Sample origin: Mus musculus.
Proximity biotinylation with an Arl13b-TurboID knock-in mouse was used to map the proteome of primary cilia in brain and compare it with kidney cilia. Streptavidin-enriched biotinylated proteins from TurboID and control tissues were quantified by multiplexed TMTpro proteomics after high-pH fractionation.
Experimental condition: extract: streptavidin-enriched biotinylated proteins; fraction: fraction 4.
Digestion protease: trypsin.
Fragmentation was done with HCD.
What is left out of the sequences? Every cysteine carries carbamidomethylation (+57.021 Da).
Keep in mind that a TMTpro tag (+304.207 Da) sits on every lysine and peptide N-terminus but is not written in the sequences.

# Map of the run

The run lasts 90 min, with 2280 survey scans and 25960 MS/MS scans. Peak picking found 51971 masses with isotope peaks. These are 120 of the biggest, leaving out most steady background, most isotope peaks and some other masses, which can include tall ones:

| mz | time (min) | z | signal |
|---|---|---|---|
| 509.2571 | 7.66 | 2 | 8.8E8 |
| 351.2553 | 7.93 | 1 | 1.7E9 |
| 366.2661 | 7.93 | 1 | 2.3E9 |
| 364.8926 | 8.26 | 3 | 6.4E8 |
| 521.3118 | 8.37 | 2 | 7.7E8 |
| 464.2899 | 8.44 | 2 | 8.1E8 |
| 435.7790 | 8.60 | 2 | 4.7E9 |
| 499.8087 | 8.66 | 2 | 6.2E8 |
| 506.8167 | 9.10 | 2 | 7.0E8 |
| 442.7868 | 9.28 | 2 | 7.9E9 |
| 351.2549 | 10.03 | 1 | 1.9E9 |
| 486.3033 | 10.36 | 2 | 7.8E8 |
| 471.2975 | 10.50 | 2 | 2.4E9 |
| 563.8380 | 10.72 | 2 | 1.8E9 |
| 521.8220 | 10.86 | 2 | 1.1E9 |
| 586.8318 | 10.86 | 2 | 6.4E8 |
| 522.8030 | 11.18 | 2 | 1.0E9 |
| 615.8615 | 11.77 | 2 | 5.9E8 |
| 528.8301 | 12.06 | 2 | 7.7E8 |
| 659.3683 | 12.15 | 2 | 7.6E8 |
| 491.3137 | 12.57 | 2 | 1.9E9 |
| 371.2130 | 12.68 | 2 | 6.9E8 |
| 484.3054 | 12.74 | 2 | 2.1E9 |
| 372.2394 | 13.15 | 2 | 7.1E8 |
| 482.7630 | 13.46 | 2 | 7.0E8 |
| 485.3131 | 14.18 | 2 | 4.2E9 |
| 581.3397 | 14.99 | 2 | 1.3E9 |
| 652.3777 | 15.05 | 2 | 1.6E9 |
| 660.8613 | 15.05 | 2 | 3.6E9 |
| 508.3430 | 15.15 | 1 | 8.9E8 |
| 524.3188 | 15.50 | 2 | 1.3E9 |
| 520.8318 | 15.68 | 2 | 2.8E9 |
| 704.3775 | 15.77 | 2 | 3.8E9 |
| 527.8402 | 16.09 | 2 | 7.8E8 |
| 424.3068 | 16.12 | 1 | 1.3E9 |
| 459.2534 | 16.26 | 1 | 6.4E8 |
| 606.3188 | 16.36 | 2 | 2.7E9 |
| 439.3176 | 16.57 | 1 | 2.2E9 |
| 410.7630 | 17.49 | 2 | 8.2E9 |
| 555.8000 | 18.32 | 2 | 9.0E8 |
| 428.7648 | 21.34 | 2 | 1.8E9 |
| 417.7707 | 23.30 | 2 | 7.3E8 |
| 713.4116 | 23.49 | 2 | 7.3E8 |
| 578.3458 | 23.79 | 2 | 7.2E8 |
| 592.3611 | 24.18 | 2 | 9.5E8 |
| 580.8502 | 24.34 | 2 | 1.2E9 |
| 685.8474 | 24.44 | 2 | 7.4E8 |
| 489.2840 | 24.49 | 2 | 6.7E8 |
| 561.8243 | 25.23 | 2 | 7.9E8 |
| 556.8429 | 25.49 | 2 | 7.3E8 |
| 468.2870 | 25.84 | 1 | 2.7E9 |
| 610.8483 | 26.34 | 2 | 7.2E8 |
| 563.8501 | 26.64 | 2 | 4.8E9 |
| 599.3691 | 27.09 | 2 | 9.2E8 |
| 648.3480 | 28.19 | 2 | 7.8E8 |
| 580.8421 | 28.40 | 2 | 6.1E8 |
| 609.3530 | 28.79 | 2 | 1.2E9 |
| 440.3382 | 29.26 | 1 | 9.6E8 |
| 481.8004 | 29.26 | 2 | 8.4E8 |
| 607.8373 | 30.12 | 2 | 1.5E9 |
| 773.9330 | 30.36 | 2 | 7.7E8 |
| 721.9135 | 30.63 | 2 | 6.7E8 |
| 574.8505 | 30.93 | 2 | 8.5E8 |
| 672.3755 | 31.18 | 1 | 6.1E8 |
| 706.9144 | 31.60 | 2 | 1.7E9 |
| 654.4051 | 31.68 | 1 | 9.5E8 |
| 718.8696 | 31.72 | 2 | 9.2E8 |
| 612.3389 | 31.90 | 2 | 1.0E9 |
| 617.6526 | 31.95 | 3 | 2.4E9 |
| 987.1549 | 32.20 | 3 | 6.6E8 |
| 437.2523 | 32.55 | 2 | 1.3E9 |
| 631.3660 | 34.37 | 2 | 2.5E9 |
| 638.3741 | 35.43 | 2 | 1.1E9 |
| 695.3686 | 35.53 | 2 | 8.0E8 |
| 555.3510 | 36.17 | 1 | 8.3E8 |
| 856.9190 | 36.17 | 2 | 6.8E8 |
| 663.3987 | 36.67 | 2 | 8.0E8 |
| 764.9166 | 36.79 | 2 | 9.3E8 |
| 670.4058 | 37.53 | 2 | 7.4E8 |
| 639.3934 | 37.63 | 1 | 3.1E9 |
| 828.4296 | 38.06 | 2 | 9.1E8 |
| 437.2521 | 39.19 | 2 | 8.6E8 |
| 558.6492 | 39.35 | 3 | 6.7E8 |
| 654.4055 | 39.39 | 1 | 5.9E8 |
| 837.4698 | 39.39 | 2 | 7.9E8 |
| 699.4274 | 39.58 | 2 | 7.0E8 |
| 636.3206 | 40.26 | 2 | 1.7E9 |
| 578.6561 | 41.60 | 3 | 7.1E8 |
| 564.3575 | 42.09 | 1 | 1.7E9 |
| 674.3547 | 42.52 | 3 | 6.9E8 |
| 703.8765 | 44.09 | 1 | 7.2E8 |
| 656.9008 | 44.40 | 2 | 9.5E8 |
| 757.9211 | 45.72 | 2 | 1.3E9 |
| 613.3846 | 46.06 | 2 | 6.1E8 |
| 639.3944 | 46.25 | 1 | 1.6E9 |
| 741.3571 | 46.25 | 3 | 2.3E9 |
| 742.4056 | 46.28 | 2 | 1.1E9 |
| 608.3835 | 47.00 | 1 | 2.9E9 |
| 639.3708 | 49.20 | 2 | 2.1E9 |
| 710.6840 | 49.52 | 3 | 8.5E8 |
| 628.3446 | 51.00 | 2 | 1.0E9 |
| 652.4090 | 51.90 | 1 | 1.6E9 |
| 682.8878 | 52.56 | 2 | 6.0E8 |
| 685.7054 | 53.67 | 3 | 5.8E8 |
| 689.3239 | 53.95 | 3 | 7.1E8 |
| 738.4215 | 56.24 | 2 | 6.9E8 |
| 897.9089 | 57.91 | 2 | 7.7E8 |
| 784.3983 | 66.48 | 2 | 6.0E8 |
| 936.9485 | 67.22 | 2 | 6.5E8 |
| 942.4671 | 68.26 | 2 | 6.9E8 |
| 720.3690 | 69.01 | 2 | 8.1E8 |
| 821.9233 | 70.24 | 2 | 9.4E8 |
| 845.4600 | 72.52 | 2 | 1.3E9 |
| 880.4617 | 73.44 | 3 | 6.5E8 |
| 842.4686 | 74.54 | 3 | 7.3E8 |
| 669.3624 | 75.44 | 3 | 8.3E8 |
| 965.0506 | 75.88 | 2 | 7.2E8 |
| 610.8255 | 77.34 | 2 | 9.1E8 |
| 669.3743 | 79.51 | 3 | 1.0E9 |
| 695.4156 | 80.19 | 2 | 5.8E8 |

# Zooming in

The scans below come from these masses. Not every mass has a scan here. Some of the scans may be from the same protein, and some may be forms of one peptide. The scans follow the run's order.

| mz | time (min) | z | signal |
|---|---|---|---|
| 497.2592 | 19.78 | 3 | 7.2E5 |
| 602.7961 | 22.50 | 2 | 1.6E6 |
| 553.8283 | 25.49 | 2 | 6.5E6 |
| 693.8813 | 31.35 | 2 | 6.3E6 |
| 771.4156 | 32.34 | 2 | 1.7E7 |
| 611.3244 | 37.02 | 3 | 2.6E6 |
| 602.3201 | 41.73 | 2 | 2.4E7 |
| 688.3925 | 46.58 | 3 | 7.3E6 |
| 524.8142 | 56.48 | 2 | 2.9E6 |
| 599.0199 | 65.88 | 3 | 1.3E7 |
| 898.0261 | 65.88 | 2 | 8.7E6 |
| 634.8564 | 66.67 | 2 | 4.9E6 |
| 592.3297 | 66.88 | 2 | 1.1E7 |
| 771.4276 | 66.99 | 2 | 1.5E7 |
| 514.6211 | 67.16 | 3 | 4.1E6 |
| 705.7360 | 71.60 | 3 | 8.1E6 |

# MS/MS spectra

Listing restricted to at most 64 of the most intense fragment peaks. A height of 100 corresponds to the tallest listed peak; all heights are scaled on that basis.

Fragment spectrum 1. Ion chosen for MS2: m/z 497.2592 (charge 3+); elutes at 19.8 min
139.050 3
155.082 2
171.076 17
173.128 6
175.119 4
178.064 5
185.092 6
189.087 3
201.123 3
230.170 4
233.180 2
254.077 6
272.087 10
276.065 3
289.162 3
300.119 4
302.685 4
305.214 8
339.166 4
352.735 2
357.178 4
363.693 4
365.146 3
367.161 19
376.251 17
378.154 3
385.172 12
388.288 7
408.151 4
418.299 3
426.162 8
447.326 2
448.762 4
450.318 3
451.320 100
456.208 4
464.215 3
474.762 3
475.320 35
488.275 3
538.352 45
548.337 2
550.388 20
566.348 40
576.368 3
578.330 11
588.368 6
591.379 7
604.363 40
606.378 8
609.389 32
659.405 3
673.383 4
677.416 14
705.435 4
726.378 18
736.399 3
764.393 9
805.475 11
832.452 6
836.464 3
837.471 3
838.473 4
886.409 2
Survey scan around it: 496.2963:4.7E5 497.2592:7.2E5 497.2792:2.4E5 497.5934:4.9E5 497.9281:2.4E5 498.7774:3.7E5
Best candidate: AVECCDK (99%)
From: Peptidyl-prolyl cis-trans isomerase FKBP5 (Fkbp5, Q64378)
Peaks accounted for: [(451.320, "y1"), (566.348, "y2"), (726.378, "y3"), (363.693, "y3^2"), (886.409, "y4"), (376.251, "b1"), (475.320, "b2"), (604.363, "b3"), (764.393, "b4"), (548.337, "y2-H2O"), (447.326, "a2"), (576.368, "a3"), (736.399, "a4"), (276.065, "CD internal"), (305.214, "intact tag")]

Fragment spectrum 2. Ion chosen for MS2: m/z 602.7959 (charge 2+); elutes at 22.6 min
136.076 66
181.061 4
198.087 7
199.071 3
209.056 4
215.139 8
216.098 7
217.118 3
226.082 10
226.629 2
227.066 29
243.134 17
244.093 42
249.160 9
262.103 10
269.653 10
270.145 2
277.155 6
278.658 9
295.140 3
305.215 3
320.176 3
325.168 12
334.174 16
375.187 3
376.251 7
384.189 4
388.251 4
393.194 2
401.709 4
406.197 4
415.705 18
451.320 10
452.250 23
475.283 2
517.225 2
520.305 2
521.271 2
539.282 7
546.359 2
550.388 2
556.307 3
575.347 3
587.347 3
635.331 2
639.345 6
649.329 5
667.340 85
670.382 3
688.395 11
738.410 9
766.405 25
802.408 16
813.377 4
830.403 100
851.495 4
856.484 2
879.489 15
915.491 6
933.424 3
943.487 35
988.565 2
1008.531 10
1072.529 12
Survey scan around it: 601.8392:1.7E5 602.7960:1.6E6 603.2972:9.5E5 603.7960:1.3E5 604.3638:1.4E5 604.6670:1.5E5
Best candidate: M(+15.99)SQYLEN (99%)
From: NADH-cytochrome b5 reductase 3 (Cyb5r3, Q9DCN2)
Peaks accounted for: [(262.103, "y2"), (375.187, "y3"), (452.250, "b1"), (539.282, "b2"), (667.340, "b3"), (830.403, "b4"), (943.487, "b5"), (1072.529, "b6"), (244.093, "y2-H2O"), (475.283, "b2-CH4SO"), (521.271, "b2-H2O"), (649.329, "b3-H2O"), (766.405, "b4-CH4SO"), (813.377, "b4-NH3"), (879.489, "b5-CH4SO"), (1008.531, "b6-CH4SO"), (639.345, "a3"), (802.408, "a4"), (915.491, "a5"), (198.087, "SQ-H2O internal"), (215.139, "LE-CO internal"), (216.098, "SQ internal"), (243.134, "LE internal"), (249.160, "YL-CO internal"), (277.155, "YL internal"), (406.197, "YLE internal"), (136.076, "immonium Y"), (305.215, "intact tag")]

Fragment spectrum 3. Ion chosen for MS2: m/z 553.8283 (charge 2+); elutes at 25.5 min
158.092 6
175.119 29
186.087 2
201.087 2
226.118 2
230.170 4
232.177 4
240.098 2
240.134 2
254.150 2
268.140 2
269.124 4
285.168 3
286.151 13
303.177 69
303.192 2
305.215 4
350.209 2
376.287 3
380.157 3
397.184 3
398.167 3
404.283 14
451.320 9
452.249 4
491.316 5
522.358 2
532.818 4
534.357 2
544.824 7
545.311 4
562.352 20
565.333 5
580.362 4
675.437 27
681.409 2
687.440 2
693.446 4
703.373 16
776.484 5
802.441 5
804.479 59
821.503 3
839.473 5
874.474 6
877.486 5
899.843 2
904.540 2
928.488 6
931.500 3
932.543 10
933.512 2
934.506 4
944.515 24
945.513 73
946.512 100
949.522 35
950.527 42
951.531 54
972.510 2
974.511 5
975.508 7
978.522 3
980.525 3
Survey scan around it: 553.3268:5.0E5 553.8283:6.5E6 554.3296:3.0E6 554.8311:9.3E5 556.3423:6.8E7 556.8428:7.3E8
Best candidate: VSALEQR (98%)
From: Isoform 3 of Echinoderm microtubule-associated protein-like 2 (Eml2, Q7TNG5-3)
Peaks accounted for: [(175.119, "y1"), (303.177, "y2"), (703.373, "y6"), (404.283, "b1"), (491.316, "b2"), (562.352, "b3"), (675.437, "b4"), (804.479, "b5"), (932.543, "b6"), (158.092, "y1-NH3"), (285.168, "y2-H2O"), (286.151, "y2-NH3"), (376.287, "a1"), (534.357, "a3"), (776.484, "a5"), (904.540, "a6"), (544.824, "precursor-H2O^2"), (305.215, "intact tag")]

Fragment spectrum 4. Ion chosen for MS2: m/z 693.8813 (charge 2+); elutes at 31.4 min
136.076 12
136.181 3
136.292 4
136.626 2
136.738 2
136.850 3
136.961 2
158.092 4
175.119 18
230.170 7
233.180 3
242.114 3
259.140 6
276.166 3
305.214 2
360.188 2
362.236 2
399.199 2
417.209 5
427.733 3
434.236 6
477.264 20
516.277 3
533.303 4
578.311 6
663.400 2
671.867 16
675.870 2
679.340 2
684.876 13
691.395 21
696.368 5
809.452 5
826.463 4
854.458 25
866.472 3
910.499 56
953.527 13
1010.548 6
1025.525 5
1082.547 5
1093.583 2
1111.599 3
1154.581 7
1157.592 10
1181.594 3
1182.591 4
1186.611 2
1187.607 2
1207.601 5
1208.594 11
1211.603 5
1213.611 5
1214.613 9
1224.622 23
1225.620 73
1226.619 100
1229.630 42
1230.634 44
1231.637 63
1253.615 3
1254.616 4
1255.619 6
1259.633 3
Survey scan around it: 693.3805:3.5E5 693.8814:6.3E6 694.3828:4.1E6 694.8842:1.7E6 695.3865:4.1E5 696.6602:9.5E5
Best candidate: GDTLYVGTTR (99%)
From: Isoform 3 of Echinoderm microtubule-associated protein-like 2 (Eml2, Q7TNG5-3) (or a close relative)
Peaks accounted for: [(175.119, "y1"), (276.166, "y2"), (434.236, "y4"), (533.303, "y5"), (696.368, "y6"), (809.452, "y7"), (910.499, "y8"), (1025.525, "y9"), (362.236, "b1"), (477.264, "b2"), (578.311, "b3"), (691.395, "b4"), (854.458, "b5"), (953.527, "b6"), (1010.548, "b7"), (1111.599, "b8"), (158.092, "y1-NH3"), (259.140, "y2-NH3"), (360.188, "y3-NH3"), (417.209, "y4-NH3"), (516.277, "y5-NH3"), (679.340, "y6-NH3"), (1093.583, "b8-H2O"), (663.400, "a4"), (826.463, "a5"), (684.876, "precursor-H2O^2"), (136.076, "immonium Y"), (305.214, "intact tag")]

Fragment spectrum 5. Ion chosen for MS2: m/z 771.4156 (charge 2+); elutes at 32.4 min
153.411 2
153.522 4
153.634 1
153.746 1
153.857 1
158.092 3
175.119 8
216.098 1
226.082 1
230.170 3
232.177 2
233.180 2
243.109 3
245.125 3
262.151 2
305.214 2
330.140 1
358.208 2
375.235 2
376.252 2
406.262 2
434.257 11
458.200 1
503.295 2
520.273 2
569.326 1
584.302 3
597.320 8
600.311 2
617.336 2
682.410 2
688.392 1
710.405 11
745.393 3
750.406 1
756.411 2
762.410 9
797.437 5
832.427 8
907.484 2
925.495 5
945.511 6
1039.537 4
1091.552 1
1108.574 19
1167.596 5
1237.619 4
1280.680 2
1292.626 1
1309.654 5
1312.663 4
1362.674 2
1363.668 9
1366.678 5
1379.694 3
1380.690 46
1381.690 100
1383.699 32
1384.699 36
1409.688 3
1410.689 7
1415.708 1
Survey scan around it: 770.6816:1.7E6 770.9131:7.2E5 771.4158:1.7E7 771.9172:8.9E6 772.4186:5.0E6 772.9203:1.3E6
Best candidate: EYLSQNQLSR (99%)
From: Ribosomal protein S6 kinase alpha-2 (Rps6ka2, Q9WUT3)
Peaks accounted for: [(175.119, "y1"), (262.151, "y2"), (375.235, "y3"), (503.295, "y4"), (617.336, "y5"), (745.393, "y6"), (832.427, "y7"), (945.511, "y8"), (1108.574, "y9"), (434.257, "b1"), (597.320, "b2"), (710.405, "b3"), (797.437, "b4"), (925.495, "b5"), (1039.537, "b6"), (1167.596, "b7"), (1280.680, "b8"), (158.092, "y1-NH3"), (245.125, "y2-NH3"), (358.208, "y3-NH3"), (600.311, "y5-NH3"), (1091.552, "y9-NH3"), (907.484, "b5-H2O"), (406.262, "a1"), (569.326, "a2"), (682.410, "a3"), (762.410, "precursor-H2O^2"), (330.140, "SQN internal"), (458.200, "SQNQ internal"), (305.214, "intact tag")]

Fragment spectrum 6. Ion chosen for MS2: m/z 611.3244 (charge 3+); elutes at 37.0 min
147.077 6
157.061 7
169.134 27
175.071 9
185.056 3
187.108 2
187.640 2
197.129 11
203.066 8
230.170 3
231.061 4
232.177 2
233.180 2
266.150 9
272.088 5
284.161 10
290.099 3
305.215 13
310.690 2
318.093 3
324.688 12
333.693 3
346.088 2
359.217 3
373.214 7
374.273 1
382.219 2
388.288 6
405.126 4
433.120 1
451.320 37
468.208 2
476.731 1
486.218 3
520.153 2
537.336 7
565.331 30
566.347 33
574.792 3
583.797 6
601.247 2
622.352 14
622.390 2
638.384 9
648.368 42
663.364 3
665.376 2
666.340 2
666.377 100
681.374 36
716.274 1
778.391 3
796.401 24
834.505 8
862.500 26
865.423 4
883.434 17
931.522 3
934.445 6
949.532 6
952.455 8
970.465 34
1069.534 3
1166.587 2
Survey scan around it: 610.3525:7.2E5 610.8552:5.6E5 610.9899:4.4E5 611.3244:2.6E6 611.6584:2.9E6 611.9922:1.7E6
Best candidate: PYTPVSSDDDK (99%)
From: NADH-cytochrome b5 reductase 3 (Cyb5r3, Q9DCN2)
Peaks accounted for: [(451.320, "y1"), (566.347, "y2"), (681.374, "y3"), (796.401, "y4"), (883.434, "y5"), (970.465, "y6"), (1069.534, "y7"), (1166.587, "y8"), (583.797, "y8^2"), (565.331, "b2"), (666.377, "b3"), (862.500, "b5"), (949.532, "b6"), (663.364, "y3-H2O"), (778.391, "y4-H2O"), (865.423, "y5-H2O"), (952.455, "y6-H2O"), (476.731, "y6-H2O^2"), (574.792, "y8-H2O^2"), (648.368, "b3-H2O"), (931.522, "b6-H2O"), (374.273, "a1"), (537.336, "a2"), (638.384, "a3"), (834.505, "a5"), (147.077, "SS-CO internal"), (157.061, "SS-H2O internal"), (169.134, "PV-CO internal"), (175.071, "SS internal"), (185.056, "SD-H2O internal"), (187.108, "VS internal"), (197.129, "PV internal"), (203.066, "SD internal"), (231.061, "DD internal"), (266.150, "PVS-H2O internal"), (272.088, "SSD-H2O internal"), (284.161, "PVS internal"), (290.099, "SSD internal"), (318.093, "SDD internal"), (346.088, "DDD internal"), (405.126, "SSDD internal"), (433.120, "SDDD internal"), (486.218, "PVSSD internal"), (601.247, "PVSSDD internal"), (305.215, "intact tag")]

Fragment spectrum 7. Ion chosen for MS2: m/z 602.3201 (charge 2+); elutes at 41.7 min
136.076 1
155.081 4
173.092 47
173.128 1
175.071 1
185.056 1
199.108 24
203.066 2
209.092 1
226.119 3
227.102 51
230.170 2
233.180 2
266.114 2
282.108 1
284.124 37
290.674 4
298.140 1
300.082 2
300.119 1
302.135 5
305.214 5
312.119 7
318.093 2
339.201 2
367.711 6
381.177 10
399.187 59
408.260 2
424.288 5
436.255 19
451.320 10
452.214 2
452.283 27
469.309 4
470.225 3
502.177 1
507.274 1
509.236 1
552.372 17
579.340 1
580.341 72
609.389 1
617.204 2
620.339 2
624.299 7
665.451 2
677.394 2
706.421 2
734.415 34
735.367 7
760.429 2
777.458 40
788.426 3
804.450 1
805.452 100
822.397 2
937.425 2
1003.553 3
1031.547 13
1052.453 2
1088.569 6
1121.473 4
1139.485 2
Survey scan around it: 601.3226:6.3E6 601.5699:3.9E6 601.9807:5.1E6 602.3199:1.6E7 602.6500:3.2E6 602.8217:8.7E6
Best candidate: FQPGAPEGP (99%)
From: Mitogen-activated protein kinase 3 (Mapk3, Q63844)
Peaks accounted for: [(173.092, "y2"), (302.135, "y3"), (399.187, "y4"), (470.225, "y5"), (624.299, "y7"), (452.283, "b1"), (580.341, "b2"), (677.394, "b3"), (734.415, "b4"), (805.452, "b5"), (1031.547, "b7"), (1088.569, "b8"), (155.081, "y2-H2O"), (284.124, "y3-H2O"), (381.177, "y4-H2O"), (452.214, "y5-H2O"), (509.236, "y6-H2O"), (788.426, "b5-NH3"), (424.288, "a1"), (706.421, "a4"), (777.458, "a5"), (1003.553, "a7"), (199.108, "PE-CO internal"), (209.092, "PE-H2O internal"), (226.119, "QP internal"), (227.102, "PE internal"), (298.140, "APE internal"), (305.214, "intact tag")]

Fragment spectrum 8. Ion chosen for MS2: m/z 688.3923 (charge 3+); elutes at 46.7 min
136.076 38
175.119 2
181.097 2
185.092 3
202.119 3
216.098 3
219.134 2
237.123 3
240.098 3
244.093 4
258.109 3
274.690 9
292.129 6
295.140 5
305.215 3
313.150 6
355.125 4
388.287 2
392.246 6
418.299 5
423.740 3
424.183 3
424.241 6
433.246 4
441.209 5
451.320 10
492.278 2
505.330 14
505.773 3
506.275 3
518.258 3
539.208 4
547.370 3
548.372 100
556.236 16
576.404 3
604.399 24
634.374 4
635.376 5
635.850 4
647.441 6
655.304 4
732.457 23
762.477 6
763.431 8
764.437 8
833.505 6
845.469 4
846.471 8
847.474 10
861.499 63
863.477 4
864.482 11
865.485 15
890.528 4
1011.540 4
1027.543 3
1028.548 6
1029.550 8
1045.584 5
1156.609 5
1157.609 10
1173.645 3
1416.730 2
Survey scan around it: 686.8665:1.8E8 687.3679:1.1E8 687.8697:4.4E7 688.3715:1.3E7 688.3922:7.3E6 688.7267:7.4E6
Best candidate: SLVQEPSQQDVPK (99%)
From: Ribosomal protein S6 kinase alpha-2 (Rps6ka2, Q9WUT3)
Peaks accounted for: [(451.320, "y1"), (548.372, "y2"), (274.690, "y2^2"), (647.441, "y3"), (890.528, "y5"), (392.246, "b1"), (505.330, "b2"), (604.399, "b3"), (732.457, "b4"), (861.499, "b5"), (1045.584, "b7"), (1173.645, "b8"), (1416.730, "b10"), (1156.609, "b8-NH3"), (576.404, "a3"), (833.505, "a5"), (185.092, "PS internal"), (216.098, "SQ internal"), (240.098, "QE-H2O internal"), (244.093, "QD internal"), (258.109, "QE internal"), (295.140, "PSQ-H2O internal"), (313.150, "PSQ internal"), (441.209, "PSQQ internal"), (556.236, "PSQQD internal"), (655.304, "PSQQDV internal"), (305.215, "intact tag")]

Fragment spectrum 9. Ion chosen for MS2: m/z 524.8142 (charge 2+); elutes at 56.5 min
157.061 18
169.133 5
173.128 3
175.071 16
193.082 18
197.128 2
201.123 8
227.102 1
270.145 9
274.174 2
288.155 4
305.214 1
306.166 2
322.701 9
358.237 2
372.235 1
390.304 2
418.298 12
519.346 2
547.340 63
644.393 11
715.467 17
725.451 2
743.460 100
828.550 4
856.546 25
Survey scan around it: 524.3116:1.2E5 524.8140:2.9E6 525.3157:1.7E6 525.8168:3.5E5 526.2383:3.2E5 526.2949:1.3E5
Best candidate: LEPVLSS (98%)
From: Ribosomal protein S6 kinase alpha-2 (Rps6ka2, Q9WUT3)
Peaks accounted for: [(193.082, "y2"), (306.166, "y3"), (418.298, "b1"), (547.340, "b2"), (644.393, "b3"), (743.460, "b4"), (856.546, "b5"), (175.071, "y2-H2O"), (288.155, "y3-H2O"), (725.451, "b4-H2O"), (390.304, "a1"), (519.346, "a2"), (715.467, "a4"), (828.550, "a5"), (169.133, "PV-CO internal"), (173.128, "LS-CO internal"), (197.128, "PV internal"), (201.123, "LS internal"), (227.102, "EP internal"), (305.214, "intact tag")]

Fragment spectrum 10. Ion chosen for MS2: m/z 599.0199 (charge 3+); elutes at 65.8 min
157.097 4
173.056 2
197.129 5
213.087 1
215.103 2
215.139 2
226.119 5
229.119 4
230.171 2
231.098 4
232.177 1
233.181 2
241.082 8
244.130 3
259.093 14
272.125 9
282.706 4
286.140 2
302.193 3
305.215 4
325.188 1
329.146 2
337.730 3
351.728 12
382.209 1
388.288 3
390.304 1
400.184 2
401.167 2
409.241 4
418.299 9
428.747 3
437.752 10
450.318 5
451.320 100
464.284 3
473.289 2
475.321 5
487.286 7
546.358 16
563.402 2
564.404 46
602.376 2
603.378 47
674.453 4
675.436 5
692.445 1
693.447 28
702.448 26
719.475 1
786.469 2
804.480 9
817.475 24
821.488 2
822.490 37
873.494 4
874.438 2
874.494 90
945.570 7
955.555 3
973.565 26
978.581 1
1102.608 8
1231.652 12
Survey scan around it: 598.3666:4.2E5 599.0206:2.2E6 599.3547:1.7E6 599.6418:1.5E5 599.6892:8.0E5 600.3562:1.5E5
Best candidate: LGAGVDGVEEIK (99%)
From: Ribosomal protein S6 kinase alpha-2 (Rps6ka2, Q9WUT3)
Peaks accounted for: [(451.320, "y1"), (564.404, "y2"), (282.706, "y2^2"), (693.447, "y3"), (822.490, "y4"), (978.581, "y6"), (418.299, "b1"), (475.321, "b2"), (546.358, "b3"), (603.378, "b4"), (702.448, "b5"), (817.475, "b6"), (874.494, "b7"), (973.565, "b8"), (1102.608, "b9"), (1231.652, "b10"), (675.436, "y3-H2O"), (804.480, "y4-H2O"), (955.555, "b8-H2O"), (390.304, "a1"), (674.453, "a5"), (945.570, "a8"), (157.097, "GV internal"), (173.056, "DG internal"), (215.103, "VD internal"), (229.119, "VE internal"), (231.098, "EE-CO internal"), (241.082, "EE-H2O internal"), (259.093, "EE internal"), (272.125, "GVD internal"), (286.140, "GVE internal"), (329.146, "GVDG internal"), (401.167, "DGVE internal"), (305.215, "intact tag")]

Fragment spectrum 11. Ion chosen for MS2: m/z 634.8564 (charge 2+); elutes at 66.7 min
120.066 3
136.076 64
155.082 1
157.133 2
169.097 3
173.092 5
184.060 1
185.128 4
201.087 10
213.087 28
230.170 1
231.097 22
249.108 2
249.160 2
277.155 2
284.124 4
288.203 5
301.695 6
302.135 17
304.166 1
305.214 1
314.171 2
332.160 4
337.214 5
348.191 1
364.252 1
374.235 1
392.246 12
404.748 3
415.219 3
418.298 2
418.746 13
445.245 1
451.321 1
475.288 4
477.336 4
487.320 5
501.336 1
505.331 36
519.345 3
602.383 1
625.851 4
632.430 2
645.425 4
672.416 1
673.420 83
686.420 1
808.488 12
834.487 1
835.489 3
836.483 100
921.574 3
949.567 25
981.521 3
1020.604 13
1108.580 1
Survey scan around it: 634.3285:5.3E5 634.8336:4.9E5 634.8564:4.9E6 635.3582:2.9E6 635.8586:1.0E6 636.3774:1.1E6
Best candidate: SIPAYLAET (99%)
From: Annexin A5 (Anxa5, P48036)
Peaks accounted for: [(120.066, "y1"), (249.108, "y2"), (392.246, "b1"), (505.331, "b2"), (602.383, "b3"), (673.420, "b4"), (836.483, "b5"), (949.567, "b6"), (1020.604, "b7"), (231.097, "y2-H2O"), (302.135, "y3-H2O"), (415.219, "y4-H2O"), (487.320, "b2-H2O"), (364.252, "a1"), (477.336, "a2"), (645.425, "a4"), (808.488, "a5"), (921.574, "a6"), (625.851, "precursor-H2O^2"), (157.133, "LA-CO internal"), (169.097, "PA internal"), (173.092, "AE-CO internal"), (185.128, "LA internal"), (201.087, "AE internal"), (249.160, "YL-CO internal"), (277.155, "YL internal"), (314.171, "LAE internal"), (332.160, "PAY internal"), (348.191, "AYL internal"), (445.245, "IPAY internal"), (136.076, "immonium Y"), (305.214, "intact tag")]

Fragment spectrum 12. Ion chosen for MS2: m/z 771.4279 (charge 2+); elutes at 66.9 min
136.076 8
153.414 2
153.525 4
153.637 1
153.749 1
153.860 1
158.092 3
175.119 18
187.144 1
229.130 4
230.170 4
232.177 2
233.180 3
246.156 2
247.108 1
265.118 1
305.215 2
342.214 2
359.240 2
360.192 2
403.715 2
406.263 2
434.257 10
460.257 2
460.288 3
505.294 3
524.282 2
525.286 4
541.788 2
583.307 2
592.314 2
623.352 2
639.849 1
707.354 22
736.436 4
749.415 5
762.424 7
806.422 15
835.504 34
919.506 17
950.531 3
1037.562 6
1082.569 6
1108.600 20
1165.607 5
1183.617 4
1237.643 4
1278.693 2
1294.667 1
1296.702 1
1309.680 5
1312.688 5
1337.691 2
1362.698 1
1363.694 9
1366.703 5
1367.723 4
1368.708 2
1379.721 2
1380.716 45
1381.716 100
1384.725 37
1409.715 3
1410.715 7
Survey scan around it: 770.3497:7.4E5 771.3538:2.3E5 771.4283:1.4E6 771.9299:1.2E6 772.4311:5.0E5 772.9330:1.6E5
Best candidate: EASDVLYTIAR (99%)
From: Ribosomal protein S6 kinase alpha-2 (Rps6ka2, Q9WUT3)
Peaks accounted for: [(175.119, "y1"), (246.156, "y2"), (359.240, "y3"), (460.288, "y4"), (623.352, "y5"), (736.436, "y6"), (835.504, "y7"), (950.531, "y8"), (1037.562, "y9"), (1108.600, "y10"), (434.257, "b1"), (505.294, "b2"), (707.354, "b4"), (806.422, "b5"), (919.506, "b6"), (1082.569, "b7"), (1183.617, "b8"), (1296.702, "b9"), (158.092, "y1-NH3"), (229.130, "y2-NH3"), (342.214, "y3-NH3"), (1165.607, "b8-H2O"), (1278.693, "b9-H2O"), (406.263, "a1"), (762.424, "precursor-H2O^2"), (247.108, "YT-H2O internal"), (265.118, "YT internal"), (136.076, "immonium Y"), (305.215, "intact tag")]

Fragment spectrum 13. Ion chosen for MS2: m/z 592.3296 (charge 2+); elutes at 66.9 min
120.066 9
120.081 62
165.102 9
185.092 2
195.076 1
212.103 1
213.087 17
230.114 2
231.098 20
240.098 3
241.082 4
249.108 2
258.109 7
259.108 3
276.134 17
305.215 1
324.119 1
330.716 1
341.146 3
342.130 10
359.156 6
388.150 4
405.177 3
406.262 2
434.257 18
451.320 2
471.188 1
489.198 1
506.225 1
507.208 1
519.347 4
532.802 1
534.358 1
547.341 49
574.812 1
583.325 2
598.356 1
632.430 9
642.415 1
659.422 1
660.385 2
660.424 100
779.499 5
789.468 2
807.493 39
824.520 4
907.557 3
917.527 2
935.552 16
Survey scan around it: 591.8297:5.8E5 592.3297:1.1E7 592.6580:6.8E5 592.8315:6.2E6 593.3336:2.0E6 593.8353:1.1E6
Best candidate: ELIFQET (99%)
From: Mitogen-activated protein kinase 3 (Mapk3, Q63844)
Peaks accounted for: [(120.066, "y1"), (249.108, "y2"), (434.257, "b1"), (547.341, "b2"), (660.424, "b3"), (807.493, "b4"), (935.552, "b5"), (231.098, "y2-H2O"), (359.156, "y3-H2O"), (506.225, "y4-H2O"), (507.208, "y4-NH3"), (642.415, "b3-H2O"), (406.262, "a1"), (519.347, "a2"), (632.430, "a3"), (779.499, "a4"), (907.557, "a5"), (583.325, "precursor-H2O^2"), (230.114, "QE-CO internal"), (240.098, "QE-H2O internal"), (258.109, "QE internal"), (276.134, "FQ internal"), (405.177, "FQE internal"), (120.081, "immonium F"), (305.215, "intact tag")]

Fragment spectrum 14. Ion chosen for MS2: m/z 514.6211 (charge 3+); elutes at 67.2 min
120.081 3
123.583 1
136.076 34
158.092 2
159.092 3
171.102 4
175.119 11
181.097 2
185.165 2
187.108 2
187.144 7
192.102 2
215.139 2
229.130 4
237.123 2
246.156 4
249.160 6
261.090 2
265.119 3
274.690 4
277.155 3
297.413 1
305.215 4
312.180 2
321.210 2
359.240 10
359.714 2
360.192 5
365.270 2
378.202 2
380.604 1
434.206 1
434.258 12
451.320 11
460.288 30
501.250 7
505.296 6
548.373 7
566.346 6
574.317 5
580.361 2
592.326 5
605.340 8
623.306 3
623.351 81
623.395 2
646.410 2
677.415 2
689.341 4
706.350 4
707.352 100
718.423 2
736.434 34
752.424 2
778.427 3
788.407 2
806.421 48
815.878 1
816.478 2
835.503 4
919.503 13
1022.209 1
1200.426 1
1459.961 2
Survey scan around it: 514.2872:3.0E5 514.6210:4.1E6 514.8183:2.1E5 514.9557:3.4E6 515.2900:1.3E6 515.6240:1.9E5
Same neutral mass as scan 12, in a different charge state and at about the same time. Recurring here: that scan's b6, y1, y2, y3, y4, y5, y6 and y7.
Best candidate: EASDVLYTIAR (99%)
From: Ribosomal protein S6 kinase alpha-2 (Rps6ka2, Q9WUT3)
Peaks accounted for: [(175.119, "y1"), (246.156, "y2"), (123.583, "y2^2"), (359.240, "y3"), (460.288, "y4"), (623.351, "y5"), (312.180, "y5^2"), (736.434, "y6"), (835.503, "y7"), (434.258, "b1"), (505.296, "b2"), (592.326, "b3"), (707.352, "b4"), (806.421, "b5"), (919.503, "b6"), (158.092, "y1-NH3"), (229.130, "y2-NH3"), (605.340, "y5-H2O"), (718.423, "y6-H2O"), (359.714, "y6-H2O^2"), (574.317, "b3-H2O"), (689.341, "b4-H2O"), (788.407, "b5-H2O"), (778.427, "a5"), (187.144, "TI-CO internal"), (215.139, "TI internal"), (237.123, "YT-CO internal"), (249.160, "LY-CO internal"), (265.119, "YT internal"), (277.155, "LY internal"), (360.192, "LYT-H2O internal"), (378.202, "LYT internal"), (136.076, "immonium Y"), (305.215, "intact tag")]

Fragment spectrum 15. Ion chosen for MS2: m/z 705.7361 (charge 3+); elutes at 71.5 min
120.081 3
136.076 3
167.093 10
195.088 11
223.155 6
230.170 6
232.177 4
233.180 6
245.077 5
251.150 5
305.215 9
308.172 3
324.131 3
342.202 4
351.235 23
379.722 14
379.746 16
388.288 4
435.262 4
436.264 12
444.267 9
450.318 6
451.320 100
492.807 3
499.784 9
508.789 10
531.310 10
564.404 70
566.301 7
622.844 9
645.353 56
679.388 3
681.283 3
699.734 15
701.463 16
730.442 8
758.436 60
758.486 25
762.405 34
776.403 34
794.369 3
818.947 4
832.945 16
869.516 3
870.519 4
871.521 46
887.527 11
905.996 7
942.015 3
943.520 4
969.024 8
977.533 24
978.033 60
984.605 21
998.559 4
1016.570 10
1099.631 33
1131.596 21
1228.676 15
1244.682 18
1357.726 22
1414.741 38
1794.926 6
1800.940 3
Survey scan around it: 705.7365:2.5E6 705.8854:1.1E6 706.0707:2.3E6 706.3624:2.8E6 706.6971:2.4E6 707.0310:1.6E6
Best candidate: PENILLDEEGHIK (99%)
From: Ribosomal protein S6 kinase alpha-2 (Rps6ka2, Q9WUT3) (or a close relative)
Peaks accounted for: [(451.320, "y1"), (564.404, "y2"), (701.463, "y3"), (351.235, "y3^2"), (758.486, "y4"), (379.746, "y4^2"), (887.527, "y5"), (444.267, "y5^2"), (1016.570, "y6"), (508.789, "y6^2"), (1131.596, "y7"), (566.301, "y7^2"), (1244.682, "y8"), (622.844, "y8^2"), (679.388, "y9^2"), (531.310, "b2"), (645.353, "b3"), (758.436, "b4"), (871.521, "b5"), (984.605, "b6"), (1099.631, "b7"), (1228.676, "b8"), (1357.726, "b9"), (1414.741, "b10"), (776.403, "b11^2"), (832.945, "b12^2"), (869.516, "y5-H2O"), (435.262, "y5-H2O^2"), (998.559, "y6-H2O"), (499.784, "y6-H2O^2"), (730.442, "a4"), (699.734, "precursor-H2O^3"), (167.093, "GH-CO internal"), (195.088, "GH internal"), (223.155, "HI-CO internal"), (245.077, "DE internal"), (251.150, "HI internal"), (308.172, "GHI internal"), (324.131, "EGH internal"), (342.202, "LLD internal"), (305.215, "intact tag")]

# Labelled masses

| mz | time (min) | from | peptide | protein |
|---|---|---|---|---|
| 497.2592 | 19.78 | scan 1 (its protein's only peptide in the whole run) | AVECCDK | Fkbp5 (rests on one peptide) |
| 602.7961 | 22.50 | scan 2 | M(+15.99)SQYLEN | Cyb5r3 |
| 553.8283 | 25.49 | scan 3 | VSALEQR | Eml2 |
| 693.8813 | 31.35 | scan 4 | GDTLYVGTTR | Eml2 (or a close relative) |
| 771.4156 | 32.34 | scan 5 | EYLSQNQLSR | Rps6ka2 |
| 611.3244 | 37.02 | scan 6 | PYTPVSSDDDK | Cyb5r3 |
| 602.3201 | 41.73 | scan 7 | FQPGAPEGP | Mapk3 |
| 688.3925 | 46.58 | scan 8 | SLVQEPSQQDVPK | Rps6ka2 |
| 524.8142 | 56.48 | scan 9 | LEPVLSS | Rps6ka2 |
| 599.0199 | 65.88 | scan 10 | LGAGVDGVEEIK | Rps6ka2 |
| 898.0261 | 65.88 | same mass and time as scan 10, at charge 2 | LGAGVDGVEEIK | Rps6ka2 |
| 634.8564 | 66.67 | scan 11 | SIPAYLAET | Anxa5 |
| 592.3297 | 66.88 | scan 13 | ELIFQET | Mapk3 |
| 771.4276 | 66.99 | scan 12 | EASDVLYTIAR | Rps6ka2 |
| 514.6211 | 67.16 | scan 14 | EASDVLYTIAR | Rps6ka2 |
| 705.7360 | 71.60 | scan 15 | PENILLDEEGHIK | Rps6ka2 (or a close relative) |

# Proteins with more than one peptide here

- Scans 2 and 6: 2 peptides of NADH-cytochrome b5 reductase 3 (Cyb5r3, Q9DCN2). These scans cover residues 93-103 and 127-133 of its 301 residues.
- Scans 3 and 4: 2 peptides of Isoform 3 of Echinoderm microtubule-associated protein-like 2 (Eml2, Q7TNG5-3). These scans cover residues 65-71 and 540-549 of its 841 residues. 1 of the peptides could also come from a close relative.
- Scans 5, 8, 9, 10, 12, 14 and 15: 6 peptides of Ribosomal protein S6 kinase alpha-2 (Rps6ka2, Q9WUT3). These scans cover residues 187-199, 302-313, 382-394, 508-518, 676-685 and 711-717 of its 733 residues. 1 of the peptides could also come from a close relative.
- Scans 7 and 13: 2 peptides of Mitogen-activated protein kinase 3 (Mapk3, Q63844). These scans cover residues 363-369 and 372-380 of its 380 residues.